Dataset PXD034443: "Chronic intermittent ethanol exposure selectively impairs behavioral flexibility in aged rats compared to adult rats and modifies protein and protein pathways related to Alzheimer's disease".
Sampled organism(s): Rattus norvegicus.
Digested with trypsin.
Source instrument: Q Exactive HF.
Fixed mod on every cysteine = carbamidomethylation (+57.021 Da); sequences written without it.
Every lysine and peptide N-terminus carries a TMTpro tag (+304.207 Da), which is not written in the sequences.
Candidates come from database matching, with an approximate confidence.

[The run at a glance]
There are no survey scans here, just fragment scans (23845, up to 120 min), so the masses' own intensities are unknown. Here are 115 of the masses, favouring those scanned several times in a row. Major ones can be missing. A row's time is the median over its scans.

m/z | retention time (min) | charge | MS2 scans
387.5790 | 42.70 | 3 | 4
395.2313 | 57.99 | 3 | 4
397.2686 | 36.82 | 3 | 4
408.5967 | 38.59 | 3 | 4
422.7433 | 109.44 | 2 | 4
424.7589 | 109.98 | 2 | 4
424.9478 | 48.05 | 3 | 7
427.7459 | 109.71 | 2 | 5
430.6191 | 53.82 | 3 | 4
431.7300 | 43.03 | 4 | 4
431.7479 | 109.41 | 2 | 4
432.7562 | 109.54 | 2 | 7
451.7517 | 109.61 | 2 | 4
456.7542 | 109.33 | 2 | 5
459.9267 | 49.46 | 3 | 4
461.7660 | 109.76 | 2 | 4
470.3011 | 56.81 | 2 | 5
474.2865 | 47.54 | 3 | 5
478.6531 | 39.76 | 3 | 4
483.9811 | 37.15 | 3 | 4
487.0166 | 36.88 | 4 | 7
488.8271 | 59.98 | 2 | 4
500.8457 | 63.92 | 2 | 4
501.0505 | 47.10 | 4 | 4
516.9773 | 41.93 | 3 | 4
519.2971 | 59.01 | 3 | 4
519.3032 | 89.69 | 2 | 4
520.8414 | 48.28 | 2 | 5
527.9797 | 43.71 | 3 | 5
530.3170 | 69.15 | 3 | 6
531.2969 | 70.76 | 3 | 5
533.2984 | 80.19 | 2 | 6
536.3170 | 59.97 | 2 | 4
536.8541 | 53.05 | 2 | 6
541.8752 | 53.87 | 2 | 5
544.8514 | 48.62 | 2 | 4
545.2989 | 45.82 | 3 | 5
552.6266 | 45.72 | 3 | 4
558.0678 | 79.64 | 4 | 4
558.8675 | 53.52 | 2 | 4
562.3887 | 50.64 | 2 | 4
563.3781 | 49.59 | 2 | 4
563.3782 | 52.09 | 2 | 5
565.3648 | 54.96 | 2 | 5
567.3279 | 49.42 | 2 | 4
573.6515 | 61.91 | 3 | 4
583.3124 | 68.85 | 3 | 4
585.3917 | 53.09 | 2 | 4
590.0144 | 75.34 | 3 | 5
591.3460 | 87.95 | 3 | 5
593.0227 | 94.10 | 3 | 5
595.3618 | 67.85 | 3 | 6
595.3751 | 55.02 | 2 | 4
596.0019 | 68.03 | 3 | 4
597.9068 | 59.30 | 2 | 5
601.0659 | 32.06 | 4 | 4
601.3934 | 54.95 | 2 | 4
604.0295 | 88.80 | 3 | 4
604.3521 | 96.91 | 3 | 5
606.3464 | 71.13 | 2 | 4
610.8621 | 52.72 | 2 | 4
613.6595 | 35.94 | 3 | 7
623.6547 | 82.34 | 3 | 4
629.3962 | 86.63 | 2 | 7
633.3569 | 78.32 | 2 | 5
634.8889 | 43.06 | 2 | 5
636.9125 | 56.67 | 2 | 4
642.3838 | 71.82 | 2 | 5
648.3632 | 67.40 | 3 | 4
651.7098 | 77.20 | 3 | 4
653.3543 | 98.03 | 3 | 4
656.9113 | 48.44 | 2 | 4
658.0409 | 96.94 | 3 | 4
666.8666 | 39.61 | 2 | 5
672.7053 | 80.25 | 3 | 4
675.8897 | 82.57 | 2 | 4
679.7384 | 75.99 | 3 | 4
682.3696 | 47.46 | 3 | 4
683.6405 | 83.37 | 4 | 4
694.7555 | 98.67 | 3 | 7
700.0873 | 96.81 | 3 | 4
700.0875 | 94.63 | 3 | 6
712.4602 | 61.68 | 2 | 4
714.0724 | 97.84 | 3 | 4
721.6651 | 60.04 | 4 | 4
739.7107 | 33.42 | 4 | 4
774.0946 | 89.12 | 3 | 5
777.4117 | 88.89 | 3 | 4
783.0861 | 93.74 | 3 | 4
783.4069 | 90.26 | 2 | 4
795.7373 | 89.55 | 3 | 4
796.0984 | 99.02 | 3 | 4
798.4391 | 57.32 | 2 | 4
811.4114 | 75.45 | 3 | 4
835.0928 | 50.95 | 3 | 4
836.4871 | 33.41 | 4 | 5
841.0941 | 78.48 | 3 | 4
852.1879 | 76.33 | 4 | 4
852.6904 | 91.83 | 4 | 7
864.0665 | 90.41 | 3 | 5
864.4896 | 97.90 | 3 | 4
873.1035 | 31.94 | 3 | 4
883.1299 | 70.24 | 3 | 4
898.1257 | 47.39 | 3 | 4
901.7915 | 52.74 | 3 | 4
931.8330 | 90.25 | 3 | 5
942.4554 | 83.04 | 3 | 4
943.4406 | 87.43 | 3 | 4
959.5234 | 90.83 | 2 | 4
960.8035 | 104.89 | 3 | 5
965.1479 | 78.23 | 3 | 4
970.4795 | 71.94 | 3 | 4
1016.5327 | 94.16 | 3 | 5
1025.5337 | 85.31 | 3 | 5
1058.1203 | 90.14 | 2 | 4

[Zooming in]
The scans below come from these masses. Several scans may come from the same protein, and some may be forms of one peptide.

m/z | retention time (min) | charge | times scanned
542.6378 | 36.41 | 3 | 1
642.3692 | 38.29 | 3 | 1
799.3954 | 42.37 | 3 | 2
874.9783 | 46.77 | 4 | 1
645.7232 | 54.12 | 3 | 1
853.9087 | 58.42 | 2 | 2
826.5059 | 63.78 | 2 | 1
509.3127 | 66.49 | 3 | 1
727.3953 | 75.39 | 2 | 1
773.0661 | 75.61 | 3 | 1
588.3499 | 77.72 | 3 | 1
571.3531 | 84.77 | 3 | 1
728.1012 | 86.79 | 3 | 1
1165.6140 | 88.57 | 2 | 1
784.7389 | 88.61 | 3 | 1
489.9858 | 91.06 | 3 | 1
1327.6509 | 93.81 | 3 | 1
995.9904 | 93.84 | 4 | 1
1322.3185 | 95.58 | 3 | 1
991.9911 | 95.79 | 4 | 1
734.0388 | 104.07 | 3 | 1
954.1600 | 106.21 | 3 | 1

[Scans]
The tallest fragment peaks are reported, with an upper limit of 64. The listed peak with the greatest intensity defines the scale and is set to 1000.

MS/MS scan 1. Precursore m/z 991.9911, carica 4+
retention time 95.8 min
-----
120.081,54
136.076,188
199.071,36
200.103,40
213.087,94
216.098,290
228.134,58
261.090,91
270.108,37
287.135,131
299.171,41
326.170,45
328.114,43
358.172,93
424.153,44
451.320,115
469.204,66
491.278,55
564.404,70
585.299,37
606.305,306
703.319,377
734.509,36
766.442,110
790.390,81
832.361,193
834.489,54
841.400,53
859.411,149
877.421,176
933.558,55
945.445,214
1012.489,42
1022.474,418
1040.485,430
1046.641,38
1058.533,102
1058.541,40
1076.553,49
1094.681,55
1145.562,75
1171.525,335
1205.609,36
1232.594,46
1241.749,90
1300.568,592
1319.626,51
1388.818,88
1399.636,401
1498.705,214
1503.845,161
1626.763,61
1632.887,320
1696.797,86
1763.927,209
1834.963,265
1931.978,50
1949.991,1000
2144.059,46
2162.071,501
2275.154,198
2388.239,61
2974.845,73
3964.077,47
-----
Call: KTQQFFDEMADPDLLEESSSLLEPNEMGR
Conf.: 99%
Peaks accounted for: F immonium 120.081, internal DP 213.087, internal EM 261.090, internal PDL 326.170, internal DPD 328.114, internal TQQ 358.172, y6 703.319, y7 832.361, y8 945.445, y9 1058.533, b4 1094.681, y10 1145.562, y11 1232.594, b5 1241.749, y12 1319.626, b6 1388.818, b7 1503.845, b8 1632.887, b9 1763.927, b10 1834.963, b11-H2O 1931.978, b11 1949.991, b13-H2O 2144.059, b13 2162.071, b14 2275.154, b15 2388.239

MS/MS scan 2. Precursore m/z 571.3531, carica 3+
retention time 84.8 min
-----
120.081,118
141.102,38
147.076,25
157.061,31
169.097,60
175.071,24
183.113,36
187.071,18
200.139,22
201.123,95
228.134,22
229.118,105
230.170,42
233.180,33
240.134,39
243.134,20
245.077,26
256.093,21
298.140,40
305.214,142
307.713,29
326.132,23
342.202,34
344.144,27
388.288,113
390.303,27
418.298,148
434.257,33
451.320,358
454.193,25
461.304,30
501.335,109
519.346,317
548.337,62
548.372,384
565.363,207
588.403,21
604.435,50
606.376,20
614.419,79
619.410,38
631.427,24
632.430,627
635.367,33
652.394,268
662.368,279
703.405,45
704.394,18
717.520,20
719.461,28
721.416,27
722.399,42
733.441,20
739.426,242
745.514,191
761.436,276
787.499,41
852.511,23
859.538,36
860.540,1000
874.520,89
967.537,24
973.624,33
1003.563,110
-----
Call: LTLLDLSSNK
Conf.: 99%
Peaks accounted for: internal SS-CO 147.076, internal SS-H2O 157.061, internal SS 175.071, internal LS-H2O 183.113, internal LS 201.123, internal LD 229.118, intact tag 305.214, internal LLD 342.202, a1 390.303, b1 418.298, y1 451.320, b2-H2O 501.335, b2 519.346, y2-NH3 548.337, y2 565.363, a3 604.435, b3-H2O 614.419, b3 632.430, y3-NH3 635.367, y3 652.394, a4 717.520, y4-H2O 721.416, y4-NH3 722.399, y4 739.426, b4 745.514, y5 852.511, b5 860.540, y6 967.537, b6 973.624

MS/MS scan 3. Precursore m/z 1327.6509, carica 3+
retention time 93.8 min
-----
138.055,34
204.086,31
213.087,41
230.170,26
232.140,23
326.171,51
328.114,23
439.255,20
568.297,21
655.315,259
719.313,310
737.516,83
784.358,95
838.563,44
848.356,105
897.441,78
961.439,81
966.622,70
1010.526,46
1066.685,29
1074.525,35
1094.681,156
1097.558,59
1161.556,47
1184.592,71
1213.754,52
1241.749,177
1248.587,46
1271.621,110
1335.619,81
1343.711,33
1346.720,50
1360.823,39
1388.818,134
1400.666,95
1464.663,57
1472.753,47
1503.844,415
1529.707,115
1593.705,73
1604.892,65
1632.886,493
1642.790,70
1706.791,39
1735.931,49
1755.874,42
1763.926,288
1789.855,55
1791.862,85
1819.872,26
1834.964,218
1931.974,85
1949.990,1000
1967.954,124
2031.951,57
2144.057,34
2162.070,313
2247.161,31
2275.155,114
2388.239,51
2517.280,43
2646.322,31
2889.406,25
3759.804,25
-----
Against scan 1, the neutral mass is about 16.00 Da heavier. The peaks in common include scan 1's b7, b8, b9, b10, b11, b13, b14 and b15. Moved by the same mass: scan 1's y6 to 719.313, y7 to 848.356, y8 to 961.439, y9 to 1074.525, y10 to 1161.556.
Call: KTQQFFDEMADPDLLEESSSLLEPNEM[+15.9949]GR
Conf.: 99%
Peaks accounted for: internal DP 213.087, y2 232.140, internal PDL 326.171, internal DPD 328.114, internal PDLL 439.255, internal PDLLE 568.297, y6-CH4SO 655.315, y6 719.313, b1 737.516, y7-CH4SO 784.358, b2 838.563, y7 848.356, y8-CH4SO 897.441, y8 961.439, b3 966.622, y9-CH4SO 1010.526, a4 1066.685, y9 1074.525, b4 1094.681, y10-CH4SO 1097.558, y10 1161.556, y11-CH4SO 1184.592, a5 1213.754, b5 1241.749, y11 1248.587, y12-CH4SO 1271.621, y12 1335.619, a6 1360.823, b6 1388.818, y13-CH4SO 1400.666, y13 1464.663, b7 1503.844, y14-CH4SO 1529.707, y14 1593.705, a8 1604.892, b8 1632.886, y15-CH4SO 1642.790, y15 1706.791, a9 1735.931, y16-CH4SO 1755.874, b9 1763.926, y16 1819.872, b10 1834.964, b11-H2O 1931.974, b11 1949.990, y18-CH4SO 1967.954, y18 2031.951, b13-H2O 2144.057, b13 2162.070, a14 2247.161, b14 2275.155, b15 2388.239, b16 2517.280, b17 2646.322, b20-H2O 2889.406

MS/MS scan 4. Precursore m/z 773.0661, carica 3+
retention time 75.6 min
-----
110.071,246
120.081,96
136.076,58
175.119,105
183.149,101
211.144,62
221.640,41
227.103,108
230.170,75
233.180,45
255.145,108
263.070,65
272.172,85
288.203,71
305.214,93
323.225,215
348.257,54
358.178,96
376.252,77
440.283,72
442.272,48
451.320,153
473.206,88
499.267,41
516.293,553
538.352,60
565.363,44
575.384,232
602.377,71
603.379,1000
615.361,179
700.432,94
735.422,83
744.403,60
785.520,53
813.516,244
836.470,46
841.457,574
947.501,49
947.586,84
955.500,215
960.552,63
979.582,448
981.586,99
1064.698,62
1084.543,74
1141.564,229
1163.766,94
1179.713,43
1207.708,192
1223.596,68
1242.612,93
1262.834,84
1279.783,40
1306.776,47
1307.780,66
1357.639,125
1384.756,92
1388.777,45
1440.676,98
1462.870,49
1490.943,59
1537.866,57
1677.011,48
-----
Call: ANIPIM[+15.9949]DTGENPEVPFPR
Conf.: 99%
Peaks accounted for: F immonium 120.081, y1 175.119, internal IP-CO 183.149, internal IP 211.144, internal PE 227.103, y2-NH3 255.145, internal M[+15.9949]D 263.070, y2 272.172, intact tag 305.214, a1 348.257, internal PIM[+15.9949] 358.178, b1 376.252, internal PIM[+15.9949]D 473.206, y4-NH3 499.267, y4 516.293, a3 575.384, b3 603.379, y5 615.361, b4 700.432, y6 744.403, a5 785.520, b5 813.516, y7 841.457, y8 955.500, b6 960.552, y9 1084.543, y10 1141.564, y11 1242.612, y12 1357.639, y13-CH4SO 1440.676

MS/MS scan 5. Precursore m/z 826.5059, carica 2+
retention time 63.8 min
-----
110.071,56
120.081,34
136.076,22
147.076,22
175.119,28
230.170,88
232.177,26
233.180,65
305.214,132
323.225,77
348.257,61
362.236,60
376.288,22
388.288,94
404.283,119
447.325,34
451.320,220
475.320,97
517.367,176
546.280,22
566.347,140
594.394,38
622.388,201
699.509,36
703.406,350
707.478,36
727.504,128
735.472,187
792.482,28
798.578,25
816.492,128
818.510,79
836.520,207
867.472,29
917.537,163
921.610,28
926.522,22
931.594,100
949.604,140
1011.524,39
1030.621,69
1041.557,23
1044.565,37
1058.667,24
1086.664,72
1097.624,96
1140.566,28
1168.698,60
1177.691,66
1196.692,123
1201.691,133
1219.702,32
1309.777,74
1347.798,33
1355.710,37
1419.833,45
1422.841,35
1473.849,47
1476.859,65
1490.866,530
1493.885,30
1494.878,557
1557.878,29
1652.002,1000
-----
Call: GLFITIHDK
Conf.: 99%
Peaks accounted for: H immonium 110.071, F immonium 120.081, intact tag 305.214, b1 362.236, a2 447.325, y1 451.320, b2 475.320, y2 566.347, a3 594.394, b3 622.388, y3 703.406, a4 707.478, b4 735.472, y4 816.492, b5-H2O 818.510, b5 836.520, y5 917.537, a6 921.610, b6-H2O 931.594, b6 949.604, y6 1030.621, a7 1058.667, b7 1086.664, y7 1177.691, b8 1201.691, precursor 1652.002

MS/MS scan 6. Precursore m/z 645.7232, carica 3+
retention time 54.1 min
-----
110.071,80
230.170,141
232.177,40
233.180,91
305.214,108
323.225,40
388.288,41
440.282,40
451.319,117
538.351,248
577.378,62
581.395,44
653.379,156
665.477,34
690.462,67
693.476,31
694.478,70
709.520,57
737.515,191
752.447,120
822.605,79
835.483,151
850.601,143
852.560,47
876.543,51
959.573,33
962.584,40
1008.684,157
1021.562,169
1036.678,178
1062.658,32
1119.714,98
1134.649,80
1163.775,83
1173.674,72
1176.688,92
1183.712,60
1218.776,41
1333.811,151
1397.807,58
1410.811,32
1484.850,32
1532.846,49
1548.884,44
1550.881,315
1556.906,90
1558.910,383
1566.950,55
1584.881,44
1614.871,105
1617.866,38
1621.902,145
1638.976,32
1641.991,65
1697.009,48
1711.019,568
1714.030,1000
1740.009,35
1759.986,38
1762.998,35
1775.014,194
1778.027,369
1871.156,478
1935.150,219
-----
Call: KIWM[+15.9949]VDSK
Conf.: 99%
Peaks accounted for: intact tag 305.214, y1 451.319, y2 538.351, y3 653.379, a1 709.520, b1 737.515, y4 752.447, a2 822.605, y5-CH4SO 835.483, b2 850.601, a3 1008.684, y6-CH4SO 1021.562, b3 1036.678, b4-CH4SO 1119.714, y7-CH4SO 1134.649, b4 1183.712, b5-CH4SO 1218.776, b6-CH4SO 1333.811, b6 1397.807, b7 1484.850, precursor 1935.150

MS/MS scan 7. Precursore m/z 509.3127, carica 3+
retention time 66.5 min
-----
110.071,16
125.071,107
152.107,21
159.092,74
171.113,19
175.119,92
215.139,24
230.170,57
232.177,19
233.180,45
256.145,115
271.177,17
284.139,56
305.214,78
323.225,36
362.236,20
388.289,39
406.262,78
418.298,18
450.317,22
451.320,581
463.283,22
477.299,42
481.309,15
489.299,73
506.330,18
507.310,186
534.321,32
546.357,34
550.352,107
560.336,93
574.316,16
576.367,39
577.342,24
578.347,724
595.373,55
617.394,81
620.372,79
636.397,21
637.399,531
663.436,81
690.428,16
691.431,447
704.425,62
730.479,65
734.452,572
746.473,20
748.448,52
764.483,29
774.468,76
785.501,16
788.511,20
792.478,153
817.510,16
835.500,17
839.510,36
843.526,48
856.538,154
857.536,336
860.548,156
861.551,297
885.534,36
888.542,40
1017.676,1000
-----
Call: TTALTPWK
Conf.: 99%
Peaks accounted for: W immonium 159.092, internal LT 215.139, internal PW-CO 256.145, internal PW 284.139, intact tag 305.214, b1 406.262, y1 451.320, b2-H2O 489.299, b2 507.310, a3 550.352, b3-H2O 560.336, b3 578.347, y2-NH3 620.372, y2 637.399, a4 663.436, b4 691.431, y3 734.452, a5 764.483, b5-H2O 774.468, b5 792.478, y4 835.500

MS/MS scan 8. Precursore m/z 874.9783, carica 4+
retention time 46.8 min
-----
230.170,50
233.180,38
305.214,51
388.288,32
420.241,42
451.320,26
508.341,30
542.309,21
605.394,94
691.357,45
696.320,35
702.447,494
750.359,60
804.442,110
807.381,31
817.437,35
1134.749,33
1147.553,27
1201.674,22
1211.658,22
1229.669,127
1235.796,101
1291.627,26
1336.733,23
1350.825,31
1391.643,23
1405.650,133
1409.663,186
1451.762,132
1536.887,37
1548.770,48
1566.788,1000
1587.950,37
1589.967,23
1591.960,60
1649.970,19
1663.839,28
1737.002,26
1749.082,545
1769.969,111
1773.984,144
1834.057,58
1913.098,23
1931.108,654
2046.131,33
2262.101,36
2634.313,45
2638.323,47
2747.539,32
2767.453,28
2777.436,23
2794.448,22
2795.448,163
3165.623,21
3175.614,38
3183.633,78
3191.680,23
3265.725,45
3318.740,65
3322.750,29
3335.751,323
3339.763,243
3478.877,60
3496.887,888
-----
Call: DNSEGPKDDPPSLGEDTKPPGK
Conf.: 99%
Peaks accounted for: intact tag 305.214, b1 420.241, y1 451.320, y2 508.341, y3 605.394, y4 702.447, b4 750.359, b5 807.381, y5 1134.749, y6 1235.796, b7 1336.733, y7 1350.825, b8 1451.762, y9 1536.887, b9-H2O 1548.770, b9 1566.788, y10 1649.970, b10 1663.839, y11 1737.002, y12 1834.057, y13-H2O 1913.098, y13 1931.108, y14 2046.131, b16 2262.101, y18 2747.539, a18 2767.453, b18-H2O 2777.436, b18 2795.448, precursor 3496.887

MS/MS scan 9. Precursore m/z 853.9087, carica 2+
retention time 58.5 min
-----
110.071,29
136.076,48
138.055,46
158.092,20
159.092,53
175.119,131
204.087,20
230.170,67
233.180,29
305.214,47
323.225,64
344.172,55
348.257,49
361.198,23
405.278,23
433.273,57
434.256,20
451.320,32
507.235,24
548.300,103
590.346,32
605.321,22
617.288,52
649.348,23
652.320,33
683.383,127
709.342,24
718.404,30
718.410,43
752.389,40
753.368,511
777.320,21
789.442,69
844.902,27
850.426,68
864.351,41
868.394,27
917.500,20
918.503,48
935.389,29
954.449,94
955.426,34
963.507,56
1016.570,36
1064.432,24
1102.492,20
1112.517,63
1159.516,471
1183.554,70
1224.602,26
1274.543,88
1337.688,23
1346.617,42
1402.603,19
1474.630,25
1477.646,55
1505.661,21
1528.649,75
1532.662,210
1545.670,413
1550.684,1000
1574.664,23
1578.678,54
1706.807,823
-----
Call: QDGFSDTGAYWR
Conf.: 99%
Peaks accounted for: Y immonium 136.076, y1-NH3 158.092, W immonium 159.092, y1 175.119, intact tag 305.214, y2-NH3 344.172, y2 361.198, a1 405.278, b1 433.273, y3-NH3 507.235, b2 548.300, b3 605.321, y5 652.320, b4 752.389, y6 753.368, precursor-H2O^2+ 844.902, y7 868.394, b6 954.449, y8 955.426, y9 1102.492, b8 1112.517, y10 1159.516, b9 1183.554, y11 1274.543, b10 1346.617, precursor 1706.807

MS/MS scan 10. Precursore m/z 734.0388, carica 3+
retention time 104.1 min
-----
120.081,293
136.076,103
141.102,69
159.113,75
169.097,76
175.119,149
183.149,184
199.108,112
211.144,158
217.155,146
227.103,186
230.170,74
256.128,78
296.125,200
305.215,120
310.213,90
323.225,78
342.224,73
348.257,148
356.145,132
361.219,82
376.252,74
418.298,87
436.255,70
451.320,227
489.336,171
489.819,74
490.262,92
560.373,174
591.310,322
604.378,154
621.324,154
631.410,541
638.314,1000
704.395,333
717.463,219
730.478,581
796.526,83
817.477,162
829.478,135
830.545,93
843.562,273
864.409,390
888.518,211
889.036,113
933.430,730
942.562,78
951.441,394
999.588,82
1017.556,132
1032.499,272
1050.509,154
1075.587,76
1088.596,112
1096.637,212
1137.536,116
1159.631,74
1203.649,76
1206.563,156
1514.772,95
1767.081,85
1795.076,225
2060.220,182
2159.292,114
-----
Call: MSDPESVSSVFSDTPIVV
Conf.: 90%
Peaks accounted for: F immonium 120.081, y2 217.155, intact tag 305.215, internal PIV 310.213, b1 436.255, b3 638.314, b5 864.409, b6-H2O 933.430, b6 951.441, b7-H2O 1032.499, b7 1050.509, b8 1137.536, b9-H2O 1206.563

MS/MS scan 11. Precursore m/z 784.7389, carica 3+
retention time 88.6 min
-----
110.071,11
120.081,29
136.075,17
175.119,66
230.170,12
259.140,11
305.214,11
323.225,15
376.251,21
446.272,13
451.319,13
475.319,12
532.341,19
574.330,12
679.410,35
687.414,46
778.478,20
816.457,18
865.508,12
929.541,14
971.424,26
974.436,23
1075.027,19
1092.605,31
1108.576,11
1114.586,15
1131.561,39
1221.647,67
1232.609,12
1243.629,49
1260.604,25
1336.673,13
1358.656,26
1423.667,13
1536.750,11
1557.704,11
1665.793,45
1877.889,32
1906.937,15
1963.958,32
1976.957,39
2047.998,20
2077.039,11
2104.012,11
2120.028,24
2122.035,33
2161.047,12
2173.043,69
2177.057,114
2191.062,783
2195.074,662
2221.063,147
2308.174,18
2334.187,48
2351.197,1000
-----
Call: AVGFVSEDEYLEIQGITR, carrying a sodium ion in place of a proton (+21.982 Da) at an undetermined site
Conf.: 90%
Peaks accounted for: F immonium 120.081, Y immonium 136.075, y1 175.119, y2-NH3 259.140, intact tag 305.214, b1 376.251, y4 446.272, b2 475.319, b3 532.341, y5 574.330, b4 679.410, y6 687.414, b5 778.478, y7 816.457, b6 865.508, y8 929.541, y9 1092.605, b8 1131.561, y10 1221.647, a9 1232.609, b9 1260.604, y11 1358.656, b10 1423.667, b11 1536.750, y13-NH3 1557.704, b12 1665.793, y16 1877.889, b14 1906.937, b15 1963.958, y17 1976.957, b16 2077.039, b17-NH3 2161.047

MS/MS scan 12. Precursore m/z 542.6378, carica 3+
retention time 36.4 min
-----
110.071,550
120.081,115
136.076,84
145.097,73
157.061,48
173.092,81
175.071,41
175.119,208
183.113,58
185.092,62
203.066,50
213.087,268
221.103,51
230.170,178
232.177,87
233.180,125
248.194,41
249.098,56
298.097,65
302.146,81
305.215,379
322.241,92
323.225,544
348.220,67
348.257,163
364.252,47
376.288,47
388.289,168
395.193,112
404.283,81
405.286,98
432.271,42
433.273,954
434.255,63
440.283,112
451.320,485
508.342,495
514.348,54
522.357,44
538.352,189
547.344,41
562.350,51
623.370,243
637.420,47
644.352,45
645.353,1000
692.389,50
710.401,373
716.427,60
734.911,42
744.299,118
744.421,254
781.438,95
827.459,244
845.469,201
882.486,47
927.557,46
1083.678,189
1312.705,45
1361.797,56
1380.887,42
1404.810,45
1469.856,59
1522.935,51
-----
Call: QPDVTASDGK
Conf.: 99%
Peaks accounted for: internal TA-CO 145.097, internal TA 173.092, internal SD-CO 175.071, internal PD-CO 185.092, internal SD 203.066, internal PD 213.087, intact tag 305.215, b1 433.273, y1 451.320, y2 508.342, y3 623.370, b3 645.353, y4-H2O 692.389, y4 710.401, a4 716.427, b4 744.421, y5 781.438, b5-H2O 827.459, b5 845.469, y6 882.486

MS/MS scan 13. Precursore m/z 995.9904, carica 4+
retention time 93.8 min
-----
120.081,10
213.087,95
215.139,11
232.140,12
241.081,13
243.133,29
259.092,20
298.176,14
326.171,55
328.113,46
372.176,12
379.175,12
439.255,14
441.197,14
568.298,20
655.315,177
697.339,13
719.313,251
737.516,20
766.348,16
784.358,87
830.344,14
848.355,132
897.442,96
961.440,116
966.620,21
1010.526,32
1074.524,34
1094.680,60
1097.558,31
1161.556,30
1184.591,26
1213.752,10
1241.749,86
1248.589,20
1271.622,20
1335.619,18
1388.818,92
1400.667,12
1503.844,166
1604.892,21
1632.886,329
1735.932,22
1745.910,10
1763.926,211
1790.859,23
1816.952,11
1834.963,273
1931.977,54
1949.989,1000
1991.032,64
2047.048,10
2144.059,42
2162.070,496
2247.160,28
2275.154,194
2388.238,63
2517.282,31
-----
Same neutral mass as scan 3, at another charge and at about the same time. Shared peaks include scan 3's y2, y6, y7, y8, y9, y10, y11 and y12.
Call: KTQQFFDEMADPDLLEESSSLLEPNEM[+15.9949]GR
Conf.: 99%
Peaks accounted for: F immonium 120.081, internal DP 213.087, internal LE-CO 215.139, y2 232.140, internal EE-H2O 241.081, internal LE 243.133, internal EE 259.092, internal PDL 326.171, internal DPD 328.113, internal LEE 372.176, y3 379.175, internal PDLL 439.255, internal DPDL 441.197, internal PDLLE 568.298, y6-CH4SO 655.315, internal PDLLEE 697.339, y6 719.313, b1 737.516, y7-CH4SO 784.358, y7-H2O 830.344, y7 848.355, y8-CH4SO 897.442, y8 961.440, b3 966.620, y9-CH4SO 1010.526, y9 1074.524, b4 1094.680, y10-CH4SO 1097.558, y10 1161.556, y11-CH4SO 1184.591, a5 1213.752, b5 1241.749, y11 1248.589, y12-CH4SO 1271.622, y12 1335.619, b6 1388.818, y13-CH4SO 1400.667, b7 1503.844, a8 1604.892, b8 1632.886, a9 1735.932, b9-H2O 1745.910, b9 1763.926, b10-H2O 1816.952, b10 1834.963, b11-H2O 1931.977, b11 1949.989, b12 2047.048, b13-H2O 2144.059, b13 2162.070, a14 2247.160, b14 2275.154, b15 2388.238, b16 2517.282

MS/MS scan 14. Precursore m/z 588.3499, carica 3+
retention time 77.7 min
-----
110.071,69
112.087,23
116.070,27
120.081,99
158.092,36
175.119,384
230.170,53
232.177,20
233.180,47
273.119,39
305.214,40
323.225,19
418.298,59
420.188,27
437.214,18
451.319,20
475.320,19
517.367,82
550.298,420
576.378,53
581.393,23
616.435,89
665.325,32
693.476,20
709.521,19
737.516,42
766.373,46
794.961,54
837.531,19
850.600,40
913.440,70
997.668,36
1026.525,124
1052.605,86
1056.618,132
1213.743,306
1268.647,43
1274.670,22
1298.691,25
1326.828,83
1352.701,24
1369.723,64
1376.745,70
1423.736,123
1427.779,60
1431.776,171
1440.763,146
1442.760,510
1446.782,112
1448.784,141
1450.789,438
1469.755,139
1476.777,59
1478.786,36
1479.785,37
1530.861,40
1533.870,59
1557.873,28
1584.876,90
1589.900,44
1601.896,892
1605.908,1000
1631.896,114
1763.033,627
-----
Call: KLFTDLFDR
Conf.: 99%
Peaks accounted for: R-NH3 immonium 112.087, F immonium 120.081, y1-NH3 158.092, y1 175.119, y2-NH3 273.119, intact tag 305.214, y3-NH3 420.188, y3 437.214, y4 550.298, y5 665.325, a1 709.521, b1 737.516, y6 766.373, b8^2+ 794.961, b2 850.600, y7 913.440, b3 997.668, y8 1026.525, b5 1213.743, b6 1326.828, precursor 1763.033

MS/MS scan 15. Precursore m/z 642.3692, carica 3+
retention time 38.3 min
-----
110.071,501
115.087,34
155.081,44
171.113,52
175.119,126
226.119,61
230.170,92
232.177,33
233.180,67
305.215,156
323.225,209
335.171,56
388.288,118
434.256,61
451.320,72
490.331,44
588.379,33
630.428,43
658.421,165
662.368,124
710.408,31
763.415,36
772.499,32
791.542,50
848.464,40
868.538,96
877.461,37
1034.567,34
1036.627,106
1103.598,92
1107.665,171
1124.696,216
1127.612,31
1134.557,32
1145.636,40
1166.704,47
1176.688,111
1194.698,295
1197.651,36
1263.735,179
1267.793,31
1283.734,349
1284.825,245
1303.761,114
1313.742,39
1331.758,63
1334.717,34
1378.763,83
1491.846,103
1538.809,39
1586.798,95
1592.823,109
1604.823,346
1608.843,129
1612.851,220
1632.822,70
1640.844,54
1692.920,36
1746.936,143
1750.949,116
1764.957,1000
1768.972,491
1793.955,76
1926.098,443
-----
Call: EIN[+0.9840]TNQEALKR
Conf.: 85%
Peaks accounted for: y1 175.119, intact tag 305.215, b1 434.256, b3 662.368, b4 763.415, y4 791.542, b5 877.461, b7 1134.557, y8 1263.735, y9 1378.763, y10 1491.846

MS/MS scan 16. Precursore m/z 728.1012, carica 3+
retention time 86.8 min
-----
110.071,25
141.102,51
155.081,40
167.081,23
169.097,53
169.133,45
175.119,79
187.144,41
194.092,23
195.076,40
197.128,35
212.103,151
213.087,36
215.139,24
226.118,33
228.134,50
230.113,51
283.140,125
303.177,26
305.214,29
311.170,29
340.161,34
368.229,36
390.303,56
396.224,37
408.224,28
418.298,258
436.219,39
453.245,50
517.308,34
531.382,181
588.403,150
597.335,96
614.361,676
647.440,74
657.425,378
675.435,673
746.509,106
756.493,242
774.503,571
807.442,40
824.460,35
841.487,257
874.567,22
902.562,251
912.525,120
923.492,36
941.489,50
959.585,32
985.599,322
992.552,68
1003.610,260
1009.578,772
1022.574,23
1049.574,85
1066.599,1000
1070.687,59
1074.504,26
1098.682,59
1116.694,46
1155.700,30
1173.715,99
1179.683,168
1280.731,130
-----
Call: IIGSVQTLGPANLPLTQR
Conf.: 99%
Peaks accounted for: internal PA-CO 141.102, internal GP 155.081, internal PA 169.097, y1 175.119, internal TL-CO 187.144, internal TL-H2O 197.128, internal QT-H2O 212.103, internal TL 215.139, internal GPA 226.118, internal VQ 228.134, internal QT 230.113, internal PAN 283.140, y2 303.177, intact tag 305.214, internal GPAN 340.161, a1 390.303, internal PANL 396.224, b1 418.298, y4 517.308, b2 531.382, b3 588.403, y5-NH3 597.335, y5 614.361, a4 647.440, b4-H2O 657.425, b4 675.435, a5 746.509, b5-H2O 756.493, b5 774.503, y7-NH3 824.460, y7 841.487, a6 874.567, b6 902.562, y8 912.525, b7-H2O 985.599, y9-NH3 992.552, b7 1003.610, y9 1009.578, y10-NH3 1049.574, y10 1066.599, b8-H2O 1098.682, b8 1116.694, b9-H2O 1155.700, b9 1173.715, y11 1179.683, y12 1280.731

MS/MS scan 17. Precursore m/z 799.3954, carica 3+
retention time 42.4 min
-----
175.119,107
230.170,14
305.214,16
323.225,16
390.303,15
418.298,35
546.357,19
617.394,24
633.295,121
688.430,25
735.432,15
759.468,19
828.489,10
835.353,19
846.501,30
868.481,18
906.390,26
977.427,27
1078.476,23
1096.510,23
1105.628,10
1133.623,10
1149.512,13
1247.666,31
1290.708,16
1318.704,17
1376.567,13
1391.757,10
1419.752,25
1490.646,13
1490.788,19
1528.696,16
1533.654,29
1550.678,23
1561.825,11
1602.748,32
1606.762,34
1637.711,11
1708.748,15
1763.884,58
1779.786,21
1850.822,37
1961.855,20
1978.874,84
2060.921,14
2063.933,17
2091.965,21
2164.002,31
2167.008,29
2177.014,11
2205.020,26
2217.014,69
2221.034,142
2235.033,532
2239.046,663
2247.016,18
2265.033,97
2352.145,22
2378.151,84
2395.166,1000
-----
Call: unidentified

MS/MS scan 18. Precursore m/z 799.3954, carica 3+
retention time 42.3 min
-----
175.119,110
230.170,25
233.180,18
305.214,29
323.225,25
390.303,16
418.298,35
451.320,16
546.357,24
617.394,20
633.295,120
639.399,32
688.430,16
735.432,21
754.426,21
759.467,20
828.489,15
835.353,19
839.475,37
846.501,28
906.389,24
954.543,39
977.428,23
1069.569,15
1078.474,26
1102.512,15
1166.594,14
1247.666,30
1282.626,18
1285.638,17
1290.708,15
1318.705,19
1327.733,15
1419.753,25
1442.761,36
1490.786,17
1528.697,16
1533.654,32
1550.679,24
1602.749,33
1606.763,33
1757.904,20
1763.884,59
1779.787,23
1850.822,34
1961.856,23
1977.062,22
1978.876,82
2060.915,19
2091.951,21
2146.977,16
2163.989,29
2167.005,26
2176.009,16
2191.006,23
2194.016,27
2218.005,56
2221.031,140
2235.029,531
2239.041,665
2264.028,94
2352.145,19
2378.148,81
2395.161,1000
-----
Call: no confident match

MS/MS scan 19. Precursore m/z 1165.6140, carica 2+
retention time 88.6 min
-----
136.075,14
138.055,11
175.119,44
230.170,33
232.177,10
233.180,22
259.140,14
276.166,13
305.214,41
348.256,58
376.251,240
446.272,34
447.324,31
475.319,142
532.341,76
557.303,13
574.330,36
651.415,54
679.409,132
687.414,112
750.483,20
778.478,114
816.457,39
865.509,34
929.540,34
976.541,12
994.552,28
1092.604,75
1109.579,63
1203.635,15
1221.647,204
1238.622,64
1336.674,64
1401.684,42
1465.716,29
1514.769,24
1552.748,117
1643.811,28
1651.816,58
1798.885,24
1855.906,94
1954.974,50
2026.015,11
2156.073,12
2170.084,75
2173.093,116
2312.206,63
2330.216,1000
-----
Relative to scan 11, this peptide measures about 21.98 Da lighter. Recurring here: that scan's y1, y4, y5, y6, y7, y8, y9 and y10. Moved by the same mass: that scan's b8 to 1109.579, b9 to 1238.622, b10 to 1401.684, b11 to 1514.769, b12 to 1643.811.
Call: AVGFVSEDEYLEIQGITR
Conf.: 99%
Peaks accounted for: Y immonium 136.075, y1 175.119, y2-NH3 259.140, y2 276.166, intact tag 305.214, a1 348.256, b1 376.251, y4 446.272, a2 447.324, b2 475.319, b3 532.341, y5-NH3 557.303, y5 574.330, a4 651.415, b4 679.409, y6 687.414, a5 750.483, b5 778.478, y7 816.457, b6 865.509, y8 929.540, b7-H2O 976.541, b7 994.552, y9 1092.604, b8 1109.579, y10-H2O 1203.635, y10 1221.647, b9 1238.622, y11 1336.674, b10 1401.684, y12 1465.716, b11 1514.769, y13 1552.748, b12 1643.811, y14 1651.816, y15 1798.885, y16 1855.906, y17 1954.974, precursor 2330.216

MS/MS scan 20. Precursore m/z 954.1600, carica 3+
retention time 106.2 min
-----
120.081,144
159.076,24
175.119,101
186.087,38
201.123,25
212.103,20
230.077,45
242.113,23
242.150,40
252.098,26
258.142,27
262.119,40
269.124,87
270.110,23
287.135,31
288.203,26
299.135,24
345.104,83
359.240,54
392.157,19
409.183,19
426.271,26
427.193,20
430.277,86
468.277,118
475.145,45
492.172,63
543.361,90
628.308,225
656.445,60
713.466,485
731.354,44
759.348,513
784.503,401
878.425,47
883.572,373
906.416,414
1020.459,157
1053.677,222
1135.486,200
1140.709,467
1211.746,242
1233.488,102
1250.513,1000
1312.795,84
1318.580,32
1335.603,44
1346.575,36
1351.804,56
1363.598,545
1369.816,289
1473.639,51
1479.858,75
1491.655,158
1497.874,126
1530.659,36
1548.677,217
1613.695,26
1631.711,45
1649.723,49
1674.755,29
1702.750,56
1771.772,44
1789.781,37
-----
Call: YCMFNDDIQGTASVAVAGILAALR
Conf.: 99%
Peaks accounted for: F immonium 120.081, internal GT 159.076, y1 175.119, internal QG 186.087, internal ND 230.077, internal IQ 242.150, internal FN 262.119, internal QGT-H2O 269.124, internal QGT 287.135, y2 288.203, internal NDD 345.104, y3 359.240, y4 430.277, b1 468.277, internal FNDD 492.172, y5 543.361, b2 628.308, y6 656.445, y7 713.466, a3 731.354, b3 759.348, y8 784.503, a4 878.425, y9 883.572, b4 906.416, b5 1020.459, y11 1053.677, b6 1135.486, y12 1140.709, y13 1211.746, b7-NH3 1233.488, b7 1250.513, y14 1312.795, a8 1335.603, b8-NH3 1346.575, y15-H2O 1351.804, b8 1363.598, y15 1369.816, b9-H2O 1473.639, y16-H2O 1479.858, b9 1491.655, y16 1497.874, b10-H2O 1530.659, b10 1548.677, b11-H2O 1631.711, b11 1649.723, b12-H2O 1702.750, b13-H2O 1789.781

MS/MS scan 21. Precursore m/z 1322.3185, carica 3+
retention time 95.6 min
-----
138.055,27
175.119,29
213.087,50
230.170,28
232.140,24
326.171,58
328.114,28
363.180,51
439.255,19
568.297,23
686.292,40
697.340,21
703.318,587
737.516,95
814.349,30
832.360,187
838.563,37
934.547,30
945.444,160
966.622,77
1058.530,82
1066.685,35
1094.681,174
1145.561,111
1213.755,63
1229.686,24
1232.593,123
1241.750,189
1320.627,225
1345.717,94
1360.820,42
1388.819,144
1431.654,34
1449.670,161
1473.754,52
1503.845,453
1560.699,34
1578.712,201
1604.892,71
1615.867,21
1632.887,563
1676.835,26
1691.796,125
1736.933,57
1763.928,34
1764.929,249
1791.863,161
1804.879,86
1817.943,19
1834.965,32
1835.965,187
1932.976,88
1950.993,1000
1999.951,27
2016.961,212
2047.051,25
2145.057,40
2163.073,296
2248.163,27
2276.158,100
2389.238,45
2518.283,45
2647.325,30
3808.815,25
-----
The same neutral mass as scan 1, in a different charge state and at about the same time. Shared peaks include scan 1's b9, b10, y6, y7, y8, y9, y10 and y11.
Call: KTQQFFDEMADPDLLEESSSLLEPNEMGR
Conf.: 99%
Peaks accounted for: y1 175.119, internal DP 213.087, y2 232.140, internal PDL 326.171, internal DPD 328.114, y3 363.180, internal PDLL 439.255, internal PDLLE 568.297, y6-NH3 686.292, internal PDLLEE 697.340, y6 703.318, b1 737.516, y7-H2O 814.349, y7 832.360, b2 838.563, y8 945.444, b3 966.622, y9 1058.530, a4 1066.685, b4 1094.681, y10 1145.561, a5 1213.755, y11 1232.593, b5 1241.750, a6 1360.820, b6 1388.819, y13-NH3 1431.654, b7 1503.845, a8 1604.892, b8-NH3 1615.867, b8 1632.887, b9 1763.928, b10-NH3 1817.943, b10 1834.965, b11-NH3 1932.976, b12 2047.051, b13-NH3 2145.057

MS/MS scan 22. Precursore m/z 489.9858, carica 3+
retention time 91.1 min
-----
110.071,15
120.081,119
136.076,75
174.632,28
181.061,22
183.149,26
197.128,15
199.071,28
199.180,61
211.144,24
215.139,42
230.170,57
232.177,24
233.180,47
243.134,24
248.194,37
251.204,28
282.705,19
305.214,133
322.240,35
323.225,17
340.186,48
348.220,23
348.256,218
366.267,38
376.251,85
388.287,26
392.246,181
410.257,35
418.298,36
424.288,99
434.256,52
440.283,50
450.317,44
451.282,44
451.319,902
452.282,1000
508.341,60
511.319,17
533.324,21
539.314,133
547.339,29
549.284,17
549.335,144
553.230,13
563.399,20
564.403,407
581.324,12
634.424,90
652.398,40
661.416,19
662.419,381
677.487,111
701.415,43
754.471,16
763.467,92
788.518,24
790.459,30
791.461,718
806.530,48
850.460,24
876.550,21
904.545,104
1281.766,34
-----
Call: FPLELIK
Conf.: 85%
Other contenders: FPLEIIK (5%); FPLELLK (5%)
Fragments explained for the first candidate: F immonium 120.081, internal PL-CO 183.149, internal PL 211.144, internal LE-CO 215.139, internal LE 243.134, y2^2+ 282.705, intact tag 305.214, internal PLE 340.186, a1 424.288, y1 451.319, b1 452.282, b2 549.335, y2 564.403, a3 634.424, b3 662.419, y3 677.487, a4 763.467, y4-H2O 788.518, b4 791.461, y4 806.530, a5 876.550, b5 904.545

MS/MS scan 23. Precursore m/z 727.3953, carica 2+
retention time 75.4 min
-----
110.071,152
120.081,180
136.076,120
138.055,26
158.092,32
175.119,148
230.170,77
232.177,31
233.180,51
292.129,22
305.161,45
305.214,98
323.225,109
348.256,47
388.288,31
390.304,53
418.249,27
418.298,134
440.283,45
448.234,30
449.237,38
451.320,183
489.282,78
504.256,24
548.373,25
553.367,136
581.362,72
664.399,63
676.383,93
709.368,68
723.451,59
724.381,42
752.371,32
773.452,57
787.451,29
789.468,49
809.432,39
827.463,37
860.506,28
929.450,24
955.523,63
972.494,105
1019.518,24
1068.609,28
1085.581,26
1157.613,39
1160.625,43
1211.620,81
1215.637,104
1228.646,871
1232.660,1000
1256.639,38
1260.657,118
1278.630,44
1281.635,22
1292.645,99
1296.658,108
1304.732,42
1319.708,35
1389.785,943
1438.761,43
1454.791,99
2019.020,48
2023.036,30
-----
Call: LYM[+15.9949]YQLFR
Conf.: 98%
Peaks accounted for: F immonium 120.081, Y immonium 136.076, y1-NH3 158.092, y1 175.119, y2-NH3 305.161, intact tag 305.214, a1 390.304, y3-NH3 418.249, b1 418.298, a2 553.367, b2 581.362, b3-CH4SO 664.399, y5-NH3 709.368, y6-CH4SO 809.432, b4-CH4SO 827.463, b5-CH4SO 955.523, y7-CH4SO 972.494, b5 1019.518, b6-CH4SO 1068.609

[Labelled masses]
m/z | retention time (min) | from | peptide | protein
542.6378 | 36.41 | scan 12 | QPDVTASDGK | Cnst
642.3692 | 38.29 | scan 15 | EIN[+0.9840]TNQEALKR | Atp6v0a1
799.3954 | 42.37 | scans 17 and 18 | unknown | -
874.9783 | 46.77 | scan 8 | DNSEGPKDDPPSLGEDTKPPGK | Cnst
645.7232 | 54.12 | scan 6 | KIWM[+15.9949]VDSK | Me3
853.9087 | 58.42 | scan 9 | QDGFSDTGAYWR | Ace
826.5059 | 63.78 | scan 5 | GLFITIHDK | Me3
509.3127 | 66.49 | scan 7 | TTALTPWK | Ntm
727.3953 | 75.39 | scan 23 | LYM[+15.9949]YQLFR | Gsk3b
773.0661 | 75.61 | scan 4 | ANIPIM[+15.9949]DTGENPEVPFPR | Atp6v0a1
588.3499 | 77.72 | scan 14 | KLFTDLFDR | Csnk1g2 (or a close relative)
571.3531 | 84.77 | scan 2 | LTLLDLSSNK | Amigo1
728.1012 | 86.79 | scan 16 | IIGSVQTLGPANLPLTQR | Ace
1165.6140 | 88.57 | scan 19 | AVGFVSEDEYLEIQGITR | Ntm
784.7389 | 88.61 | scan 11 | AVGFVSEDEYLEIQGITR plus a sodium ion in place of a proton (+21.982 Da), site not determined | Ntm
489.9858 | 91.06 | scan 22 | FPLELIK | Amigo1
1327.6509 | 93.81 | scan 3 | KTQQFFDEMADPDLLEESSSLLEPNEM[+15.9949]GR | Atp6v0a1
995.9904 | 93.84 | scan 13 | KTQQFFDEMADPDLLEESSSLLEPNEM[+15.9949]GR | Atp6v0a1
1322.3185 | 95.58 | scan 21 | KTQQFFDEMADPDLLEESSSLLEPNEMGR | Atp6v0a1
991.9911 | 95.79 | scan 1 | KTQQFFDEMADPDLLEESSSLLEPNEMGR | Atp6v0a1
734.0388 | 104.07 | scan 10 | MSDPESVSSVFSDTPIVV | Amigo1
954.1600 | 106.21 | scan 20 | YCMFNDDIQGTASVAVAGILAALR | Me3

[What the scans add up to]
- Scans 1, 3, 4, 13, 15 and 21: 3 peptides of V-type proton ATPase 116 kDa subunit a 1 (Atp6v0a1, P25286). These scans cover residues 75-92, 110-120 and 134-162 of its 838 residues.
- Scans 2, 10 and 22: 3 peptides of Amphoterin-induced protein 1 (Amigo1, Q80ZD7). These scans cover residues 173-179, 187-196 and 476-493 of its 493 residues.
- Scans 5, 6 and 20: 3 peptides of Malic enzyme (Me3, A0A0G2K4C6). These scans cover residues 157-165, 352-375 and 419-426 of its 658 residues.
- Scans 7, 11 and 19: 2 peptides of Neurotrimin (Ntm, A0ABK0KXF1). These scans cover residues 176-193 and 327-334 of its 367 residues.
- Scans 8 and 12: 2 peptides of Consortin, connexin sorting protein (Cnst, A0A8I5ZKG8). These scans cover residues 168-189 and 545-554 of its 786 residues.
- Scans 9 and 16: 2 peptides of Angiotensin-converting enzyme (Ace, P47820). These scans cover residues 126-143 and 223-234 of its 1313 residues.